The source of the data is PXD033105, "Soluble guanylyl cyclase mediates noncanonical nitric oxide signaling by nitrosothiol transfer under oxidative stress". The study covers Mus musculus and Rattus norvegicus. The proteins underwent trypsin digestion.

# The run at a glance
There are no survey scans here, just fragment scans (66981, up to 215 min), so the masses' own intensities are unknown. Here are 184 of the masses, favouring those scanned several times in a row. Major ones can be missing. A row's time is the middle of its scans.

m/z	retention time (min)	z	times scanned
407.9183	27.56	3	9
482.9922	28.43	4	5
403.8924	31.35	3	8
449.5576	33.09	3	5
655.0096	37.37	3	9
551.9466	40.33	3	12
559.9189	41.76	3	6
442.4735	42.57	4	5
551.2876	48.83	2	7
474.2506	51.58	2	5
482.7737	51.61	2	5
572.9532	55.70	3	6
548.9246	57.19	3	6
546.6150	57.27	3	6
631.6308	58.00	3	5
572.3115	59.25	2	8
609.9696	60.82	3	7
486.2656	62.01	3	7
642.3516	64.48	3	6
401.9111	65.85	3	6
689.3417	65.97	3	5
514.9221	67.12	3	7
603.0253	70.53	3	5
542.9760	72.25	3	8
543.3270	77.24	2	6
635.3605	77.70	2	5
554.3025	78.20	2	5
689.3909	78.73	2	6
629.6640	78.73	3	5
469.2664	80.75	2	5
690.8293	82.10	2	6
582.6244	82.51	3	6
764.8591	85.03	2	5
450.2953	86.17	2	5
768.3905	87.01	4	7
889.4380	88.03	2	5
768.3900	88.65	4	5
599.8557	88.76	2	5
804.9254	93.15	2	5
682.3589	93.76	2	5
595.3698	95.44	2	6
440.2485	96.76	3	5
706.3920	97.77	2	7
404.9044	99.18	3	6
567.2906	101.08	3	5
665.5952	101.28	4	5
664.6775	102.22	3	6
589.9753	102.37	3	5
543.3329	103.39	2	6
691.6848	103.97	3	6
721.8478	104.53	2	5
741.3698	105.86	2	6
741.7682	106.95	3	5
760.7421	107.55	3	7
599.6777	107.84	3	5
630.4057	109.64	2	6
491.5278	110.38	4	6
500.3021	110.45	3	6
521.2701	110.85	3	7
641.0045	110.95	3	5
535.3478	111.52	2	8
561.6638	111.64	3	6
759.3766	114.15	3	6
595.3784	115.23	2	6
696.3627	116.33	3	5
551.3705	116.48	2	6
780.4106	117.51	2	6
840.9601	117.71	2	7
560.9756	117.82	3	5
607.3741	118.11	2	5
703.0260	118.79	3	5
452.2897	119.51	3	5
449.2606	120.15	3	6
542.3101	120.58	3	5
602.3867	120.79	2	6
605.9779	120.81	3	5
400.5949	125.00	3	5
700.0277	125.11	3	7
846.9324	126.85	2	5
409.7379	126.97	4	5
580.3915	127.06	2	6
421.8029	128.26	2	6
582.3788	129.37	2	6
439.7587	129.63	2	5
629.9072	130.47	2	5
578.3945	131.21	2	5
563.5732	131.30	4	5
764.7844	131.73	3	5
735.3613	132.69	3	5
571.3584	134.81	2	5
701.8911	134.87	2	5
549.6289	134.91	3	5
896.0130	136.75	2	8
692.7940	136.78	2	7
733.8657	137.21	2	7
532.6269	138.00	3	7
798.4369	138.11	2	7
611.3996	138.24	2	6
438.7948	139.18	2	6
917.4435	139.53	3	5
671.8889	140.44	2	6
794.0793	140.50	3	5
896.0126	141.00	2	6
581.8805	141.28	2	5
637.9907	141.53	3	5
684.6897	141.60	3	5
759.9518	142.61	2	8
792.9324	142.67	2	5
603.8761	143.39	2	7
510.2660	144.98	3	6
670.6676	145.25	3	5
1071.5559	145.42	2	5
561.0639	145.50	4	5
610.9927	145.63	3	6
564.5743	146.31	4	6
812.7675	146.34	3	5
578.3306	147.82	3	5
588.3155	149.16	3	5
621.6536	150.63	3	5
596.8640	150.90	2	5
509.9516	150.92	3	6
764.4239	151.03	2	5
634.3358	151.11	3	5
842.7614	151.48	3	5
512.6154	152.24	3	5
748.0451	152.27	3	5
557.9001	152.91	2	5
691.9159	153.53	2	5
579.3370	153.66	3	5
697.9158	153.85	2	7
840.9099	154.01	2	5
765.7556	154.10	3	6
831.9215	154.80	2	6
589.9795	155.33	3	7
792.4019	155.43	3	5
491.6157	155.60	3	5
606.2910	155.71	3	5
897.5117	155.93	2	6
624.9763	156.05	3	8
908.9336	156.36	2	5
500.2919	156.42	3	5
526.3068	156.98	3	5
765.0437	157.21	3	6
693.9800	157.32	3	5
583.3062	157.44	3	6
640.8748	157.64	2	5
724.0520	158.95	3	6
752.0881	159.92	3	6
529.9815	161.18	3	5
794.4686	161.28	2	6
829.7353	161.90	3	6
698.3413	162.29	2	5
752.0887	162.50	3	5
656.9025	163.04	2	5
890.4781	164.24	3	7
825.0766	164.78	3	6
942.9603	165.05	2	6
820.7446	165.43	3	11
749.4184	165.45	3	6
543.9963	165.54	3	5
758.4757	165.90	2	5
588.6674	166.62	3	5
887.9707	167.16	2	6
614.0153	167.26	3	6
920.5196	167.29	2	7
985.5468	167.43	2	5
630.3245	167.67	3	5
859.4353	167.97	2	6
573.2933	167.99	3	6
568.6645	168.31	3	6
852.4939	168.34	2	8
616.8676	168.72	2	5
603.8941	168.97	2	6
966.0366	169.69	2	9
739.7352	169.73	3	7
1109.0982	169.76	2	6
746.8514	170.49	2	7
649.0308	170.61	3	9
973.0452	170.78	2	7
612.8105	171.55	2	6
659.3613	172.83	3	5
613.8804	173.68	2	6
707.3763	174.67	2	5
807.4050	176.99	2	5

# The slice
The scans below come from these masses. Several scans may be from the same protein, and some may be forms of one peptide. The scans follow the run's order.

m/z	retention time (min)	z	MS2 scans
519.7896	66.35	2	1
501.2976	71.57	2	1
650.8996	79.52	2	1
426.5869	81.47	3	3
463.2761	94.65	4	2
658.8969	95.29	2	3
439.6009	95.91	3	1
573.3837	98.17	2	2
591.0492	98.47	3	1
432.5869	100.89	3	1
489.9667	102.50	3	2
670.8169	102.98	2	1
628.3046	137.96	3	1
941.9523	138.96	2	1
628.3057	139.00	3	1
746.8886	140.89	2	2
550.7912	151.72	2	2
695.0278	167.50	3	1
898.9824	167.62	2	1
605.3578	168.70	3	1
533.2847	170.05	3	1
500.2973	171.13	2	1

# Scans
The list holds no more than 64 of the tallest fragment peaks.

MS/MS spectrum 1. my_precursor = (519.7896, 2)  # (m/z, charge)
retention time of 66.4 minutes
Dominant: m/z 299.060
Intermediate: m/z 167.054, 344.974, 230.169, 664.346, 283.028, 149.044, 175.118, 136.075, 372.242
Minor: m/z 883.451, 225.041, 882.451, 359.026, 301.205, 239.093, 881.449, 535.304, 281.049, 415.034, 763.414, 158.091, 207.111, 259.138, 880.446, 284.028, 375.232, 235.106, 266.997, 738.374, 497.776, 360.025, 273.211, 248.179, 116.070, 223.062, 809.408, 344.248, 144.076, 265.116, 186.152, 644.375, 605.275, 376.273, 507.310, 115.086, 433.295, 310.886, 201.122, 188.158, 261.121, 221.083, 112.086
Peak annotations:
- tag ion, 230.169
- b4, 664.346
- y1, 175.118
- imm. Y, 136.075
- b2, 372.242
- b1, 301.205
- b3, 535.304
- b5, 763.414
- y1-17, 158.091
- y2-17, 259.138
- y3, 375.232
- y6, 738.374
- a1, 273.211
- a2, 344.248
- a3, 507.310
- imm. R-17, 112.086
ID: [TMT6plex]-AAYEVTR
Confidence: 98%

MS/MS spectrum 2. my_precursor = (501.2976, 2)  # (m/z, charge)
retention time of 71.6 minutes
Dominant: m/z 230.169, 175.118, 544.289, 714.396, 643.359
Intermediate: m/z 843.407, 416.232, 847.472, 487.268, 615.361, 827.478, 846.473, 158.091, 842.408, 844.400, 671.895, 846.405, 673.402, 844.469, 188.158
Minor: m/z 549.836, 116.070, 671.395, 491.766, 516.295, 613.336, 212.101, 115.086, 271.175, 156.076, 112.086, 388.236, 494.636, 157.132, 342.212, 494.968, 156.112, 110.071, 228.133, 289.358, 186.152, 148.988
Peak annotations:
- tag ion, 230.169
- y1, 175.118
- b4, 544.289
- b6, 714.396
- b5, 643.359
- b2, 416.232
- b3, 487.268
- a5, 615.361
- b7, 827.478
- y1-17, 158.091
- a4, 516.295
- y2-17, 271.175
- imm. R-17, 112.086
- a2, 388.236
- y3-17, 342.212
- int AGV, 228.133
ID: [TMT6plex]-GEAGVALR
Confidence: 98%

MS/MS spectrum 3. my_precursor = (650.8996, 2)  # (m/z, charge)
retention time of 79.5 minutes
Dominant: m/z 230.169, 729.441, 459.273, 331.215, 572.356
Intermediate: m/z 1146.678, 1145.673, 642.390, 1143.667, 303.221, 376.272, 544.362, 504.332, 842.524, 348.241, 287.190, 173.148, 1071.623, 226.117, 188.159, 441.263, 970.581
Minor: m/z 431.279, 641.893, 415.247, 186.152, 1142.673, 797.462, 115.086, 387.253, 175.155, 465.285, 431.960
Peak annotations:
- tag ion, 230.169
- y4, 729.441
- b2, 459.273
- b1, 331.215
- b3, 572.356
- p-17^2, 642.390
- a1, 303.221
- y1, 376.272
- a3, 544.362
- y2, 504.332
- y5, 842.524
- int PQ, 226.117
- b2-18, 441.263
- y6, 970.581
- a2, 431.279
- p-18^2, 641.893
- b5, 797.462
ID: [TMT6plex]-TQLPQQK[TMT6plex]
Confidence: 95%

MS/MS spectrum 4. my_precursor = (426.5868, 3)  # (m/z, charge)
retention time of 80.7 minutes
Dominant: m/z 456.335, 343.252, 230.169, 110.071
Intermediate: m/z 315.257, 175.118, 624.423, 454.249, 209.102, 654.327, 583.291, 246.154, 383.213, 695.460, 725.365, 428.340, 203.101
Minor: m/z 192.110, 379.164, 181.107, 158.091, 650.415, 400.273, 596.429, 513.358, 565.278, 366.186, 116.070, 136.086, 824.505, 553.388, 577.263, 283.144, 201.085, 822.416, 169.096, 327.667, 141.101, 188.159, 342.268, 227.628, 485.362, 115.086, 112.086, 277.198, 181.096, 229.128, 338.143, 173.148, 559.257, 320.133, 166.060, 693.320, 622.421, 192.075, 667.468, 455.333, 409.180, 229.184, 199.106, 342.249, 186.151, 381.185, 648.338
Peak annotations:
- b2, 456.335
- b1, 343.252
- tag ion, 230.169
- imm. H, 110.071
- a1, 315.257
- y1, 175.118
- b4, 624.423
- y4, 454.249
- int AH, 209.102
- y6, 654.327
- y5, 583.291
- y2, 246.154
- y3, 383.213
- b5, 695.460
- y7, 725.365
- a2, 428.340
- y3^2, 192.110
- int AH-28, 181.107
- y1-17, 158.091
- a4, 596.429
- y5-18, 565.278
- y3-17, 366.186
- b6, 824.505
- b3, 553.388
- y5-18^2, 283.144
- int AE, 201.085
- y8, 822.416
- int PA, 169.096
- y6^2, 327.667
- int PA-28, 141.101
- y4^2, 227.628
- imm. R-17, 112.086
- y2-17, 229.128
- int EAH, 338.143
- int EAH-18, 320.133
- a5, 667.468
- int AEAH, 409.180
ID: [TMT6plex]-LLPAAEAHAR
Confidence: 99%

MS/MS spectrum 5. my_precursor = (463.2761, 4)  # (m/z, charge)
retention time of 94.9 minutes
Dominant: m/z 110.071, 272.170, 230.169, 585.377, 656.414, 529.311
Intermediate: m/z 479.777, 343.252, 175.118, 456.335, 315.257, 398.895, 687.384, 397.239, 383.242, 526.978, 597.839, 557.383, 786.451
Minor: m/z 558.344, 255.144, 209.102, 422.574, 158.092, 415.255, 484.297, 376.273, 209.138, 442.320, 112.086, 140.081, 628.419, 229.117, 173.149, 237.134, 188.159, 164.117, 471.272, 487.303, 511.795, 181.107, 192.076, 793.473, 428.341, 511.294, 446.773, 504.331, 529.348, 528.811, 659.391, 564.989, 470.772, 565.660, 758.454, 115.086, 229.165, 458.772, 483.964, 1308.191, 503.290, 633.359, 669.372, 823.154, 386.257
Peak annotations:
- imm. H, 110.071
- y2, 272.170
- tag ion, 230.169
- b3, 585.377
- b4, 656.414
- y7^2, 529.311
- y6^2, 479.777
- b1, 343.252
- y1, 175.118
- b2, 456.335
- a1, 315.257
- y8^3, 398.895
- int EAK[TMT6plex]E, 687.384
- b5^2, 397.239
- b10^3, 526.978
- y8^2, 597.839
- a3, 557.383
- int EAK[TMT6plex], 558.344
- y2-17, 255.144
- int AH, 209.102
- y9^3, 422.574
- y1-17, 158.092
- y5^2, 415.255
- int HV-28, 209.138
- imm. R-17, 112.086
- a4, 628.419
- int VE, 229.117
- int HV, 237.134
- int K[TMT6plex]E, 487.303
- b7^2 isotope, 511.795
- int AH-28, 181.107
- b5, 793.473
- a2, 428.341
- b7^2, 511.294
- b6^2, 446.773
- y6-18^2, 470.772
- p-18^4, 458.772
- b9^3, 483.964
- y9^2, 633.359
ID: [TMT6plex]-ILEAHVEAK[TMT6plex]EPR
Confidence: 99%

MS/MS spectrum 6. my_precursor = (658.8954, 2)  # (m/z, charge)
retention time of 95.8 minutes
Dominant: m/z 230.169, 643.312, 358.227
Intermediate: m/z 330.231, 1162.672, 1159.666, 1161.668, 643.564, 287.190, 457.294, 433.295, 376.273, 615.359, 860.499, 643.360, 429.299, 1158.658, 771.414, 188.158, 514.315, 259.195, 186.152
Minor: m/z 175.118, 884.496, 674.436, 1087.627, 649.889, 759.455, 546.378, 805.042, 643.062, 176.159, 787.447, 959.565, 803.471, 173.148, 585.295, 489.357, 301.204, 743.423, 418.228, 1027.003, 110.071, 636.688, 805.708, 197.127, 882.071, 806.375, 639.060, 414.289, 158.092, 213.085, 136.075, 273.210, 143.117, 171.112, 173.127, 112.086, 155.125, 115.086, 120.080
Peak annotations:
- tag ion, 230.169
- b2, 358.227
- a2, 330.231
- b1, 287.190
- b3, 457.294
- y2, 433.295
- y1, 376.273
- a5, 615.359
- y6, 860.499
- b5, 643.360
- a3, 429.299
- b6, 771.414
- b4, 514.315
- a1, 259.195
- b7, 884.496
- y4, 674.436
- p-18^2, 649.889
- y3, 546.378
- y7, 959.565
- y5, 803.471
- a6, 743.423
ID: [TMT6plex]-GAVGEQLGK[TMT6plex]
Confidence: 99%

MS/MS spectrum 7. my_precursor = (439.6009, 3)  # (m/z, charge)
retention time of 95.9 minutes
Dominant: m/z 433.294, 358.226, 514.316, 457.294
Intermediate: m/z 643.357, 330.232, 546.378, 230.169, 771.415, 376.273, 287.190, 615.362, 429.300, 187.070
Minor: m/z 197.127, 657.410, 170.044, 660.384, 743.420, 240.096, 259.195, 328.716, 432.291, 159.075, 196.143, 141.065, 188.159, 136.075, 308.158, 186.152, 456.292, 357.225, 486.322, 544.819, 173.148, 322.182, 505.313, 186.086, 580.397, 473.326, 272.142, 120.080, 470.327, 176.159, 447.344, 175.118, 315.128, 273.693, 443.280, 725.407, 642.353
Same neutral mass as scan 6, at another charge and at about the same time. Shared peaks include scan 6's b2, b3, b4, b5, b6, y1, y2 and y3.
Peak annotations:
- y2, 433.294
- b2, 358.226
- b4, 514.316
- b3, 457.294
- b5, 643.357
- a2, 330.232
- y3, 546.378
- tag ion, 230.169
- b6, 771.415
- y1, 376.273
- b1, 287.190
- a5, 615.362
- a3, 429.300
- int GE, 187.070
- y4-17, 657.410
- a6, 743.420
- a1, 259.195
- int GE-28, 159.075
- a4, 486.322
- int GEQ, 315.128
- y3^2, 273.693
ID: [TMT6plex]-GAVGEQLGK[TMT6plex]
Confidence: 99%

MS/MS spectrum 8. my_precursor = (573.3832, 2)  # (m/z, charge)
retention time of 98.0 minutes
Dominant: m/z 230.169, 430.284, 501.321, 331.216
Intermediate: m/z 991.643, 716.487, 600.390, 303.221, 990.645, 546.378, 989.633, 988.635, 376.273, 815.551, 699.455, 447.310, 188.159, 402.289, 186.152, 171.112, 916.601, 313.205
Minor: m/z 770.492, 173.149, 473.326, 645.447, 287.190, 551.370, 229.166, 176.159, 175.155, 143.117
Peak annotations:
- tag ion, 230.169
- b2, 430.284
- b3, 501.321
- b1, 331.216
- y5, 716.487
- b4, 600.390
- a1, 303.221
- y3, 546.378
- y1, 376.273
- y6, 815.551
- b5, 699.455
- y2, 447.310
- a2, 402.289
- int VA, 171.112
- b6, 770.492
- a3, 473.326
- y4, 645.447
- int VA-28, 143.117
ID: [TMT6plex]-TVAVVAK[TMT6plex]
Confidence: 99%

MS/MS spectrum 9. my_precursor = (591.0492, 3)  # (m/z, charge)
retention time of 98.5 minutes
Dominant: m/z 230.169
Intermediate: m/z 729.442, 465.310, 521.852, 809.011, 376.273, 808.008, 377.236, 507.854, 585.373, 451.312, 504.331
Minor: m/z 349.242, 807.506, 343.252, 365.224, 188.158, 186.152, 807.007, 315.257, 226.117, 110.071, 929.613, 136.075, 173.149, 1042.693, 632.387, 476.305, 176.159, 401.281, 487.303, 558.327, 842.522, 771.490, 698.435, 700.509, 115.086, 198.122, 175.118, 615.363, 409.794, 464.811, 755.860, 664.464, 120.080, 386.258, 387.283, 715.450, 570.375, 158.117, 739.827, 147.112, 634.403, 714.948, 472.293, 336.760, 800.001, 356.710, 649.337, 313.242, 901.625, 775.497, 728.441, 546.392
Against scan 3, the neutral mass is about 470.34 Da heavier. Recurring here: that scan's y1, y2, y4 and y5. Shifted by that mass: scan 3's b2 to 929.613 (b4 here), b3 to 1042.693 (b5 here).
Peak annotations:
- tag ion, 230.169
- y4, 729.442
- b4^2, 465.310
- b5^2, 521.852
- y1, 376.273
- p-17^3, 585.373
- y2, 504.331
- b1, 343.252
- y4^2, 365.224
- a1, 315.257
- int PQ, 226.117
- b4, 929.613
- b5, 1042.693
- y3, 632.387
- b3^2, 401.281
- y2-17, 487.303
- y5, 842.522
- b8^2, 698.435
- b2, 700.509
- int PQ-28, 198.122
- y3-17, 615.363
- y8^2 isotope, 715.450
- b6^2, 570.375
- b7^2, 634.403
- y8^2, 714.948
- y4-17^2, 356.710
ID: [TMT6plex]-LK[TMT6plex]TQLPQQK[TMT6plex]
Confidence: 99%

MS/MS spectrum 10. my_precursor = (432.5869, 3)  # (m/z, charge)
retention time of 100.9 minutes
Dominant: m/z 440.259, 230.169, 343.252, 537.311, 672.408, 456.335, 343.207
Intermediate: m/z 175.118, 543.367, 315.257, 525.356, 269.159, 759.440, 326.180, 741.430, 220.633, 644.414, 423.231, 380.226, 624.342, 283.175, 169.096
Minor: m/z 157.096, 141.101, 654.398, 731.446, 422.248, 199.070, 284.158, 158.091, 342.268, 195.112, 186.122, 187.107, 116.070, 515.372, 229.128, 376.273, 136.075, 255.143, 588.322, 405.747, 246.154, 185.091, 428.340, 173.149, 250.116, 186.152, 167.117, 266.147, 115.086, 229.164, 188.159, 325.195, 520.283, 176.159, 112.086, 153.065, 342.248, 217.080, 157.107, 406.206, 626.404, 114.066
Peak annotations:
- y4, 440.259
- tag ion, 230.169
- b1, 343.252
- y5, 537.311
- b4, 672.408
- b2, 456.335
- y3, 343.207
- y1, 175.118
- b3, 543.367
- a1, 315.257
- b3-18, 525.356
- y5^2, 269.159
- b5, 759.440
- y3-17, 326.180
- b5-18, 741.430
- y4^2, 220.633
- a4, 644.414
- y4-17, 423.231
- y6, 624.342
- int PA, 169.096
- int SP-28, 157.096
- int PA-28, 141.101
- b4-18, 654.398
- a5, 731.446
- y4-18, 422.248
- int SE-18, 199.070
- y1-17, 158.091
- int PP, 195.112
- a3, 515.372
- y2-17, 229.128
- y2, 246.154
- int SP, 185.091
- a2, 428.340
- int PP-28, 167.117
- int PPA, 266.147
- y3-18, 325.195
- y5-17, 520.283
- imm. R-17, 112.086
- int SE, 217.080
- y1-18, 157.107
ID: [TMT6plex]-ILSESPPPAR
Confidence: 99%

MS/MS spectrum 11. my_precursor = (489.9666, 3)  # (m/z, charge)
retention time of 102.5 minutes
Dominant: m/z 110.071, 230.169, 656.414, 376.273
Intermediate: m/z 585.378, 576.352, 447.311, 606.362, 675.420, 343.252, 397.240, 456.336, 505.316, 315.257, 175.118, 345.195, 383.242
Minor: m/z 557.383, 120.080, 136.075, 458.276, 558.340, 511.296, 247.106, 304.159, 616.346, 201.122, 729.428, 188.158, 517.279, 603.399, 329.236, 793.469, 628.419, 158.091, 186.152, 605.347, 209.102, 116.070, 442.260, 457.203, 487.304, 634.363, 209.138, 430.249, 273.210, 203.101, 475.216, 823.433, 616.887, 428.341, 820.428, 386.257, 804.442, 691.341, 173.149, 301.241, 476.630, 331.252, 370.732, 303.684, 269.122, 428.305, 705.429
Compared with scan 5, the neutral mass is about 382.20 Da lighter. Recurring here: that scan's b1, b2, b3, b4, b5, b5^2 and b7^2. Moved by the same mass, divided by the ion's charge: that scan's y9^2 to 442.260 (y6^2 here).
Peak annotations:
- imm. H, 110.071
- tag ion, 230.169
- b4, 656.414
- y1, 376.273
- b3, 585.378
- y3, 576.352
- y2, 447.311
- y4, 675.420
- b1, 343.252
- b5^2, 397.240
- b2, 456.336
- a1, 315.257
- a3, 557.383
- y3-18, 558.340
- b7^2, 511.296
- b5, 793.469
- a4, 628.419
- int AH, 209.102
- y6^2, 442.260
- a2, 428.341
ID: [TMT6plex]-ILEAHVEAK[TMT6plex]
Confidence: 99%

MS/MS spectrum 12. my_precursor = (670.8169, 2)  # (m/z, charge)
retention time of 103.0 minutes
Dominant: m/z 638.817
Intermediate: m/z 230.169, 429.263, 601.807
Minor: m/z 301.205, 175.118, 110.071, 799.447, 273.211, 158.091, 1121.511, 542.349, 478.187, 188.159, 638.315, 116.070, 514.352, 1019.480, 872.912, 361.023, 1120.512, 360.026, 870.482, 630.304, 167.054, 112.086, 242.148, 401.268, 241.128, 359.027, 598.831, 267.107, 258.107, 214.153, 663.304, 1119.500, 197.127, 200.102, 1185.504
Peak annotations:
- p-64^2, 638.817
- tag ion, 230.169
- b2, 429.263
- b1, 301.205
- y1, 175.118
- b5, 799.447
- a1, 273.211
- y1-17, 158.091
- b3, 542.349
- y4-64, 478.187
- a3, 514.352
- b7, 1019.480
- b6, 870.482
- imm. R-17, 112.086
- a2, 401.268
ID: [TMT6plex]-AQLQEAC[Methylthio]M[Oxidation]R
Confidence: 99%

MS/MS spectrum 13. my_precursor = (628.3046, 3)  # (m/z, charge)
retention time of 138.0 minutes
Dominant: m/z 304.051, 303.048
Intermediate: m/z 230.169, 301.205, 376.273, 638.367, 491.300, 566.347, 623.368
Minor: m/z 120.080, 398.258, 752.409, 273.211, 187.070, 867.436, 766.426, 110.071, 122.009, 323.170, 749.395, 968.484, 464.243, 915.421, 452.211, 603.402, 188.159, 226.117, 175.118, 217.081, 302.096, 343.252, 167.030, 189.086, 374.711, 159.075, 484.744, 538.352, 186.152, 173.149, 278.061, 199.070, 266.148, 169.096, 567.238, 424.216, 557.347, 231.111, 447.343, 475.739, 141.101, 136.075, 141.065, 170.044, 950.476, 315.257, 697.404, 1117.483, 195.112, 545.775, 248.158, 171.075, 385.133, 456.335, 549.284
Peak annotations:
- tag ion, 230.169
- b1, 301.205
- y1, 376.273
- y3, 638.367
- y2, 491.300
- b4, 566.347
- b5, 623.368
- imm. F, 120.080
- b2, 398.258
- b6, 752.409
- a1, 273.211
- b7, 867.436
- y4, 766.426
- int PPAG, 323.170
- y4-17, 749.395
- b8, 968.484
- y5, 915.421
- int PPAGE, 452.211
- int PAG, 226.117
- int GED, 302.096
- y4-18^2, 374.711
- a4, 538.352
- int PPA, 266.148
- int PPAGED, 567.238
- b8-18, 950.476
- b9, 1117.483
ID: [TMT6plex]-APPAGEDTC[Methylthio]QFDK[TMT6plex]
Confidence: 99%

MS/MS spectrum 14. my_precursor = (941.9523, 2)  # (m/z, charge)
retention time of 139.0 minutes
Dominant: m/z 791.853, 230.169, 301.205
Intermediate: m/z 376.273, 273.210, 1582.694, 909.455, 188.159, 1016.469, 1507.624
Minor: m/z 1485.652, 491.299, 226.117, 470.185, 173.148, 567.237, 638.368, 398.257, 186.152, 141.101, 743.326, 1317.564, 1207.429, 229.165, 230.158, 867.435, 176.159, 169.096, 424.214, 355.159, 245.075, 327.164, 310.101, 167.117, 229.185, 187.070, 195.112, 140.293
The same neutral mass as scan 13, at another charge. The peaks in common include scan 13's b1, b2, b7, y1, y2 and y3.
Peak annotations:
- y12^2, 791.853
- tag ion, 230.169
- b1, 301.205
- y1, 376.273
- a1, 273.210
- y12, 1582.694
- y6, 1016.469
- b12, 1507.624
- y11, 1485.652
- y2, 491.299
- int PAG, 226.117
- int PAGED, 470.185
- int PPAGED, 567.237
- y3, 638.368
- b2, 398.257
- int PA-28, 141.101
- y11^2, 743.326
- y9, 1317.564
- b7, 867.435
- int PA, 169.096
- int PAGE, 355.159
- int ED, 245.075
- int PP-28, 167.117
- int GE, 187.070
- int PP, 195.112
ID: [TMT6plex]-APPAGEDTC[Methylthio]QFDK[TMT6plex]
Confidence: 99%

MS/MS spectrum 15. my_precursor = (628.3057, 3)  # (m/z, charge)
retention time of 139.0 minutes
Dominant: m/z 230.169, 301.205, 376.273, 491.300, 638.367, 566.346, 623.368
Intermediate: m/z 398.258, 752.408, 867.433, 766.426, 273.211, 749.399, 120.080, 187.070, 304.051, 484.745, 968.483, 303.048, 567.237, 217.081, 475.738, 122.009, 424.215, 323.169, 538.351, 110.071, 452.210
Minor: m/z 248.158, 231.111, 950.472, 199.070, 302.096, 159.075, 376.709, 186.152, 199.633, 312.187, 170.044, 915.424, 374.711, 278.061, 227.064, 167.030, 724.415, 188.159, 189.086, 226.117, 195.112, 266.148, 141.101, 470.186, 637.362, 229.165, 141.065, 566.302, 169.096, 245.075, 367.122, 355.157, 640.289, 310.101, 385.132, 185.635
The same precursor as scan 13. Shared peaks include scan 13's b6, b7, b8, y1, y2, y3, y4 and y5.
Peak annotations:
- tag ion, 230.169
- b1, 301.205
- y1, 376.273
- y2, 491.300
- y3, 638.367
- b4, 566.346
- b5, 623.368
- b2, 398.258
- b6, 752.408
- b7, 867.433
- y4, 766.426
- a1, 273.211
- y4-17, 749.399
- imm. F, 120.080
- int GE, 187.070
- b8, 968.483
- int PPAGED, 567.237
- int DT, 217.081
- int PPAG, 323.169
- a4, 538.351
- int PPAGE, 452.210
- b8-18, 950.472
- int DT-18, 199.070
- int GED, 302.096
- int GE-28, 159.075
- y5, 915.424
- y4-18^2, 374.711
- int C[Methylthio]Q, 278.061
- int ED-18, 227.064
- a6, 724.415
- int DT-28, 189.086
- int PAG, 226.117
- int PP, 195.112
- int PPA, 266.148
- int PA-28, 141.101
- int PAGED, 470.186
- int PA, 169.096
- int ED, 245.075
- int PAGE, 355.157
ID: [TMT6plex]-APPAGEDTC[Methylthio]QFDK[TMT6plex]
Confidence: 99%

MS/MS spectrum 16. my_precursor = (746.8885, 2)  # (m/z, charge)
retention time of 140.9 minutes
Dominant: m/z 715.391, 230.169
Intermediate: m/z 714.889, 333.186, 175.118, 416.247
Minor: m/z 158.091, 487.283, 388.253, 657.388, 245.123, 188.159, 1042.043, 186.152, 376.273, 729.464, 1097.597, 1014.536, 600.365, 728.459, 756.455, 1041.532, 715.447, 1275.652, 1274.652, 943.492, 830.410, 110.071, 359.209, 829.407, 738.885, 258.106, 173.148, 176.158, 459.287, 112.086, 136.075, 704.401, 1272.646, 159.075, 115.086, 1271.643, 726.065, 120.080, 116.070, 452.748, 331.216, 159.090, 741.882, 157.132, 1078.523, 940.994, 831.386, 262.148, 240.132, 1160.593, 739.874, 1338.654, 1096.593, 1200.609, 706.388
Peak annotations:
- tag ion, 230.169
- p-64^2, 714.889
- y3, 333.186
- y1, 175.118
- b1, 416.247
- y1-17, 158.091
- b2, 487.283
- a1, 388.253
- b4, 657.388
- y2-17, 245.123
- b3, 600.365
- a5, 728.459
- b5, 756.455
- y9-64 isotope, 830.410
- y9-64, 829.407
- int AAD, 258.106
- a2, 459.287
- imm. R-17, 112.086
- imm. W, 159.090
- y2, 262.148
- b9, 1160.593
- b9-64, 1096.593
ID: [TMT6plex]-WALGVM[Oxidation]AADASR
Confidence: 99%

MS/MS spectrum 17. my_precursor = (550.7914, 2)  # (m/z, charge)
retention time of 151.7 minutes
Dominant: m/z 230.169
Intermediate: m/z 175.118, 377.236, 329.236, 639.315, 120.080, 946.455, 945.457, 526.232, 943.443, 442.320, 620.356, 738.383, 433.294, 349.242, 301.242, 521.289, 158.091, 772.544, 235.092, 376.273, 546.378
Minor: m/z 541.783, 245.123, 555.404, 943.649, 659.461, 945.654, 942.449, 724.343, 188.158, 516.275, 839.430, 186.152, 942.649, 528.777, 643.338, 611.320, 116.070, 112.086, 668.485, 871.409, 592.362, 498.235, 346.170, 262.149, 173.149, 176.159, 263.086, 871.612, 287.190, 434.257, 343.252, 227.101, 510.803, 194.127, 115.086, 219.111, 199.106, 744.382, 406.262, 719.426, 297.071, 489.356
Peak annotations:
- tag ion, 230.169
- y1, 175.118
- b1, 377.236
- b3, 639.315
- imm. F, 120.080
- b2, 526.232
- b4, 738.383
- a1, 349.242
- y1-17, 158.091
- p-18^2, 541.783
- y2-17, 245.123
- y6, 724.343
- b5, 839.430
- a3, 611.320
- imm. R-17, 112.086
- a2, 498.235
- y3-17, 346.170
- y2, 262.149
ID: [TMT6plex]-FC[Methylthio]LVTSR
Confidence: 99%

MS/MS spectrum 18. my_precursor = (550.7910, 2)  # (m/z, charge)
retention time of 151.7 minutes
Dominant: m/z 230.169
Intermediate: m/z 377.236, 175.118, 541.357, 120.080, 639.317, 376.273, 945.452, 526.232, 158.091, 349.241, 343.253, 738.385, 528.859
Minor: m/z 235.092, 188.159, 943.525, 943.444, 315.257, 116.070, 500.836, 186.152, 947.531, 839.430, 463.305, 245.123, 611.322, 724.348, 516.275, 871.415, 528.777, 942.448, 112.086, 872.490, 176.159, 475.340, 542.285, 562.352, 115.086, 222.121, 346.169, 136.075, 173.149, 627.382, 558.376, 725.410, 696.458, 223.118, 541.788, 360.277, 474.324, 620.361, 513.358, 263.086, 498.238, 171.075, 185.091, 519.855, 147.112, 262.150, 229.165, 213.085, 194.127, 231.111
The same precursor as scan 17 and at about the same time. Recurring here: scan 17's b1, b2, b3, b4, b5, y1, y2 and y6.
Peak annotations:
- tag ion, 230.169
- b1, 377.236
- y1, 175.118
- imm. F, 120.080
- b3, 639.317
- b2, 526.232
- y1-17, 158.091
- a1, 349.241
- b4, 738.385
- b5, 839.430
- y2-17, 245.123
- a3, 611.322
- y6, 724.348
- imm. R-17, 112.086
- p-18^2 isotope, 542.285
- y3-17, 346.169
- p-18^2, 541.788
- a2, 498.238
- y2, 262.150
ID: [TMT6plex]-FC[Methylthio]LVTSR
Confidence: 98%

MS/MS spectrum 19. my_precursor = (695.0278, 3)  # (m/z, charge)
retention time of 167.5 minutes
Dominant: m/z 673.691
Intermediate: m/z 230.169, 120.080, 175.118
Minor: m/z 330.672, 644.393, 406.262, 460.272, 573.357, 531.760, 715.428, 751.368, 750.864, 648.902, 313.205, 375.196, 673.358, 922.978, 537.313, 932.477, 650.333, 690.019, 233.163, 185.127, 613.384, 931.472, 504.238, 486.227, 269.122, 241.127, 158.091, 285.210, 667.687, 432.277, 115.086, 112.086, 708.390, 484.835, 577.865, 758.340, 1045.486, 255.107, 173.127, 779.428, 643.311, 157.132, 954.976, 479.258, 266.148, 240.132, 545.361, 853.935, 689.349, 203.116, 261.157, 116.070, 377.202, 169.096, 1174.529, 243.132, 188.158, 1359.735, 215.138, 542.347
Peak annotations:
- p-64^3, 673.691
- tag ion, 230.169
- imm. F, 120.080
- y1, 175.118
- y5^2, 330.672
- b4-64, 644.393
- b2-64, 460.272
- b3-64, 573.357
- y9^2, 531.760
- b5-64, 715.428
- y3, 375.196
- y4, 504.238
- y4-18, 486.227
- y1-17, 158.091
- imm. R-17, 112.086
- b4, 708.390
- y6-17, 758.340
- y9-17, 1045.486
- b5, 779.428
- y5-17, 643.311
- b15^2, 954.976
- y15^2, 853.935
- p-17^3, 689.349
- b1, 377.202
- y10-17, 1174.529
- b11-64, 1359.735
ID: [TMT6plex]-M[Oxidation]FLAALESSLDREAER
Confidence: 99%

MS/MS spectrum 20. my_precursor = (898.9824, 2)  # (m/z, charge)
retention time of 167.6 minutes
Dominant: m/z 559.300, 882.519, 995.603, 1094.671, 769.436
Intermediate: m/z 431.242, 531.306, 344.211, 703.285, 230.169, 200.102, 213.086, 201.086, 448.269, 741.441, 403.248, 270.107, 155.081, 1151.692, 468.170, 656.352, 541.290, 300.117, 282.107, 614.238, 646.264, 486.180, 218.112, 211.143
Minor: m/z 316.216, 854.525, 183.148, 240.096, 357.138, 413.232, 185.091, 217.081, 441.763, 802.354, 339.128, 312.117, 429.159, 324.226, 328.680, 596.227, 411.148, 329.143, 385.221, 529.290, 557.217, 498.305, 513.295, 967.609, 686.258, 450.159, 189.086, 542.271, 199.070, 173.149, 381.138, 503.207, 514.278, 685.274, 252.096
Peak annotations:
- b3, 559.300
- b6, 882.519
- b7, 995.603
- b8, 1094.671
- b5, 769.436
- b2, 431.242
- a3, 531.306
- b1, 344.211
- y7, 703.285
- tag ion, 230.169
- y2-18, 200.102
- int PD, 213.086
- y2-17, 201.086
- a5, 741.441
- a2, 403.248
- int GPD, 270.107
- int GP, 155.081
- b9, 1151.692
- b4, 656.352
- b3-18, 541.290
- int PDS, 300.117
- int PDS-18, 282.107
- y6, 646.264
- y2, 218.112
- int PL, 211.143
- a1, 316.216
- a6, 854.525
- int PL-28, 183.148
- int GPDS, 357.138
- b2-18, 413.232
- int PD-28, 185.091
- int SE, 217.081
- y8, 802.354
- int PDSE, 429.159
- int PLL, 324.226
- y3-18, 329.143
- int PDSEQ, 557.217
- a7, 967.609
- y7-17, 686.258
- int SE-28, 189.086
- b3-17, 542.271
- int SE-18, 199.070
- y7-18, 685.274
ID: [TMT6plex]-NSQPLLLVGPDSEQA
Confidence: 99%

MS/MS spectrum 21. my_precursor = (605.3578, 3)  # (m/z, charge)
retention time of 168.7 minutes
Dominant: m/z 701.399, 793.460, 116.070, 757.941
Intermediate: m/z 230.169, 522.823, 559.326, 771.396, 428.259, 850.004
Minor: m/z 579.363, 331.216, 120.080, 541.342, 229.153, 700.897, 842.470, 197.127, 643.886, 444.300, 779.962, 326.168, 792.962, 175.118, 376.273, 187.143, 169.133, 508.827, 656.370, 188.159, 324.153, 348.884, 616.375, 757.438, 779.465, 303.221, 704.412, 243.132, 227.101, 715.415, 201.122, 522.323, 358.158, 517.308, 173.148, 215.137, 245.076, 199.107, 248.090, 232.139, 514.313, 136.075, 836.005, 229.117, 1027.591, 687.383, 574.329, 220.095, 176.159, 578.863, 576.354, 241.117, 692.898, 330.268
Peak annotations:
- b8^2, 701.399
- b10^2, 793.460
- y1, 116.070
- b9^2, 757.941
- tag ion, 230.169
- b5^2, 522.823
- b3, 559.326
- b11^2, 850.004
- b6^2, 579.363
- b1, 331.216
- y2, 229.153
- b7^2, 643.886
- b2, 444.300
- a1, 303.221
- int LE, 243.132
- int K[TMT6plex]LED, 715.415
- int LD-28, 201.122
- int LED, 358.158
- int LE-28, 215.137
- int ED, 245.076
- b5-17^2, 514.313
- int LD, 229.117
- b4, 687.383
ID: [TMT6plex]-TLDQK[TMT6plex]LEDIALP
Confidence: 99%

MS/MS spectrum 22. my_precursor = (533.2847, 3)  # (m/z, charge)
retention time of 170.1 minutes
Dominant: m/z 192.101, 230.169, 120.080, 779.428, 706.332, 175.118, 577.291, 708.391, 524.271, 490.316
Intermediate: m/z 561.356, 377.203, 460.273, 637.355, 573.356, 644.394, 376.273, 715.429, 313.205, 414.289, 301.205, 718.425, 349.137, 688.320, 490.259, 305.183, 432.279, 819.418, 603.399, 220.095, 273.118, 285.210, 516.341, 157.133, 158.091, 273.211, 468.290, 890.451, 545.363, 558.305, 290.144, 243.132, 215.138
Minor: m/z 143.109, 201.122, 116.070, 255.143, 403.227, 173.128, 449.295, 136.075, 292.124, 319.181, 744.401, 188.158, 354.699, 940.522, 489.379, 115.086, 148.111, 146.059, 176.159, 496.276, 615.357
Compared with scan 19, this peptide measures about 485.23 Da lighter. Recurring here: that scan's b1, b4, b5 and y1.
Peak annotations:
- tag ion, 230.169
- imm. F, 120.080
- b5, 779.428
- y6, 706.332
- y1, 175.118
- y5, 577.291
- b4, 708.391
- b2, 524.271
- b1, 377.203
- b2-64, 460.273
- b3, 637.355
- b3-64, 573.356
- b4-64, 644.394
- b5-64, 715.429
- y6-18, 688.320
- y4, 490.259
- y7, 819.418
- y2-17, 273.118
- y1-17, 158.091
- y8, 890.451
- y2, 290.144
- int LE, 243.132
- int LE-28, 215.138
- int SL, 201.122
- y3, 403.227
- int SL-28, 173.128
- a2, 496.276
ID: [TMT6plex]-M[Oxidation]FLAALESSLDR
Confidence: 99%

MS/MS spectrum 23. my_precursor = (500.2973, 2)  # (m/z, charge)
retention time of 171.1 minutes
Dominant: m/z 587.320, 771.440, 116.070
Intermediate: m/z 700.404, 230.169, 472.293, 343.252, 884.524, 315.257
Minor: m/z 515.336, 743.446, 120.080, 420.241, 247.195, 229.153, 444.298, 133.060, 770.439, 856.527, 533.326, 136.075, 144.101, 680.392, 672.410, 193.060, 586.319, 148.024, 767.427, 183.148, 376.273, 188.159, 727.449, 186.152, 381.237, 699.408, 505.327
Peak annotations:
- b3, 587.320
- b5, 771.440
- y1, 116.070
- b4, 700.404
- tag ion, 230.169
- b2, 472.293
- b1, 343.252
- b6, 884.524
- a1, 315.257
- a5, 743.446
- y2, 229.153
- a2, 444.298
- a6, 856.527
- a4, 672.410
ID: [TMT6plex]-LEDIALP
Confidence: 99%

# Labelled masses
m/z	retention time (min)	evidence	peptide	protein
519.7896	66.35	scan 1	[TMT6plex]-AAYEVTR	Stxbp2
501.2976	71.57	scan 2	[TMT6plex]-GEAGVALR	Trim72
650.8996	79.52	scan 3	[TMT6plex]-TQLPQQK[TMT6plex]	Trim72
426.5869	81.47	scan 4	[TMT6plex]-LLPAAEAHAR	Trim72
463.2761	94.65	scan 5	[TMT6plex]-ILEAHVEAK[TMT6plex]EPR	Trim72
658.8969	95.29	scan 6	[TMT6plex]-GAVGEQLGK[TMT6plex]	Trim72
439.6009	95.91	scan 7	[TMT6plex]-GAVGEQLGK[TMT6plex]	Trim72
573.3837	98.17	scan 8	[TMT6plex]-TVAVVAK[TMT6plex]	Trim72
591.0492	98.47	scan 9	[TMT6plex]-LK[TMT6plex]TQLPQQK[TMT6plex]	Trim72
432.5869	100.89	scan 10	[TMT6plex]-ILSESPPPAR	Trim72
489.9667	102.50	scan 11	[TMT6plex]-ILEAHVEAK[TMT6plex]	Trim72
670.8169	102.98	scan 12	[TMT6plex]-AQLQEAC[Methylthio]M[Oxidation]R	Trim72
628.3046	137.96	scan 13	[TMT6plex]-APPAGEDTC[Methylthio]QFDK[TMT6plex]	Trim72
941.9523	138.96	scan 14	[TMT6plex]-APPAGEDTC[Methylthio]QFDK[TMT6plex]	Trim72
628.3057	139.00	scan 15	[TMT6plex]-APPAGEDTC[Methylthio]QFDK[TMT6plex]	Trim72
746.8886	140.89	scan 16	[TMT6plex]-WALGVM[Oxidation]AADASR	Trim72
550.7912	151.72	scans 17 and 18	[TMT6plex]-FC[Methylthio]LVTSR	Trim72
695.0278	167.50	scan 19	[TMT6plex]-M[Oxidation]FLAALESSLDREAER	Trim72
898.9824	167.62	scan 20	[TMT6plex]-NSQPLLLVGPDSEQA	Trim72
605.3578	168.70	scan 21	[TMT6plex]-TLDQK[TMT6plex]LEDIALP	Stxbp2
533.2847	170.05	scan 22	[TMT6plex]-M[Oxidation]FLAALESSLDR	Trim72
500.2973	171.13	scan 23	[TMT6plex]-LEDIALP	Stxbp2

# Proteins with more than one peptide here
- Scans 1, 21 and 23: 3 peptides of Syntaxin-binding protein 2 (Stxbp2, Q62753, Rattus norvegicus). These scans cover residues 550-556 and 583-594 of its 594 residues.
- Scans 2, 3, 4, 5, 6, 7, 8, 9, 10, 11, 12, 13, 14, 15, 16, 17, 18, 19, 20 and 22: 16 peptides of Tripartite motif-containing protein 72 (Trim72, A0JPQ4, Rattus norvegicus). These scans cover residues 119-146, 170-178, 181-196, 199-206, 241-247, 251-260, 318-337, 357-368, 390-401 and 463-477 of its 477 residues.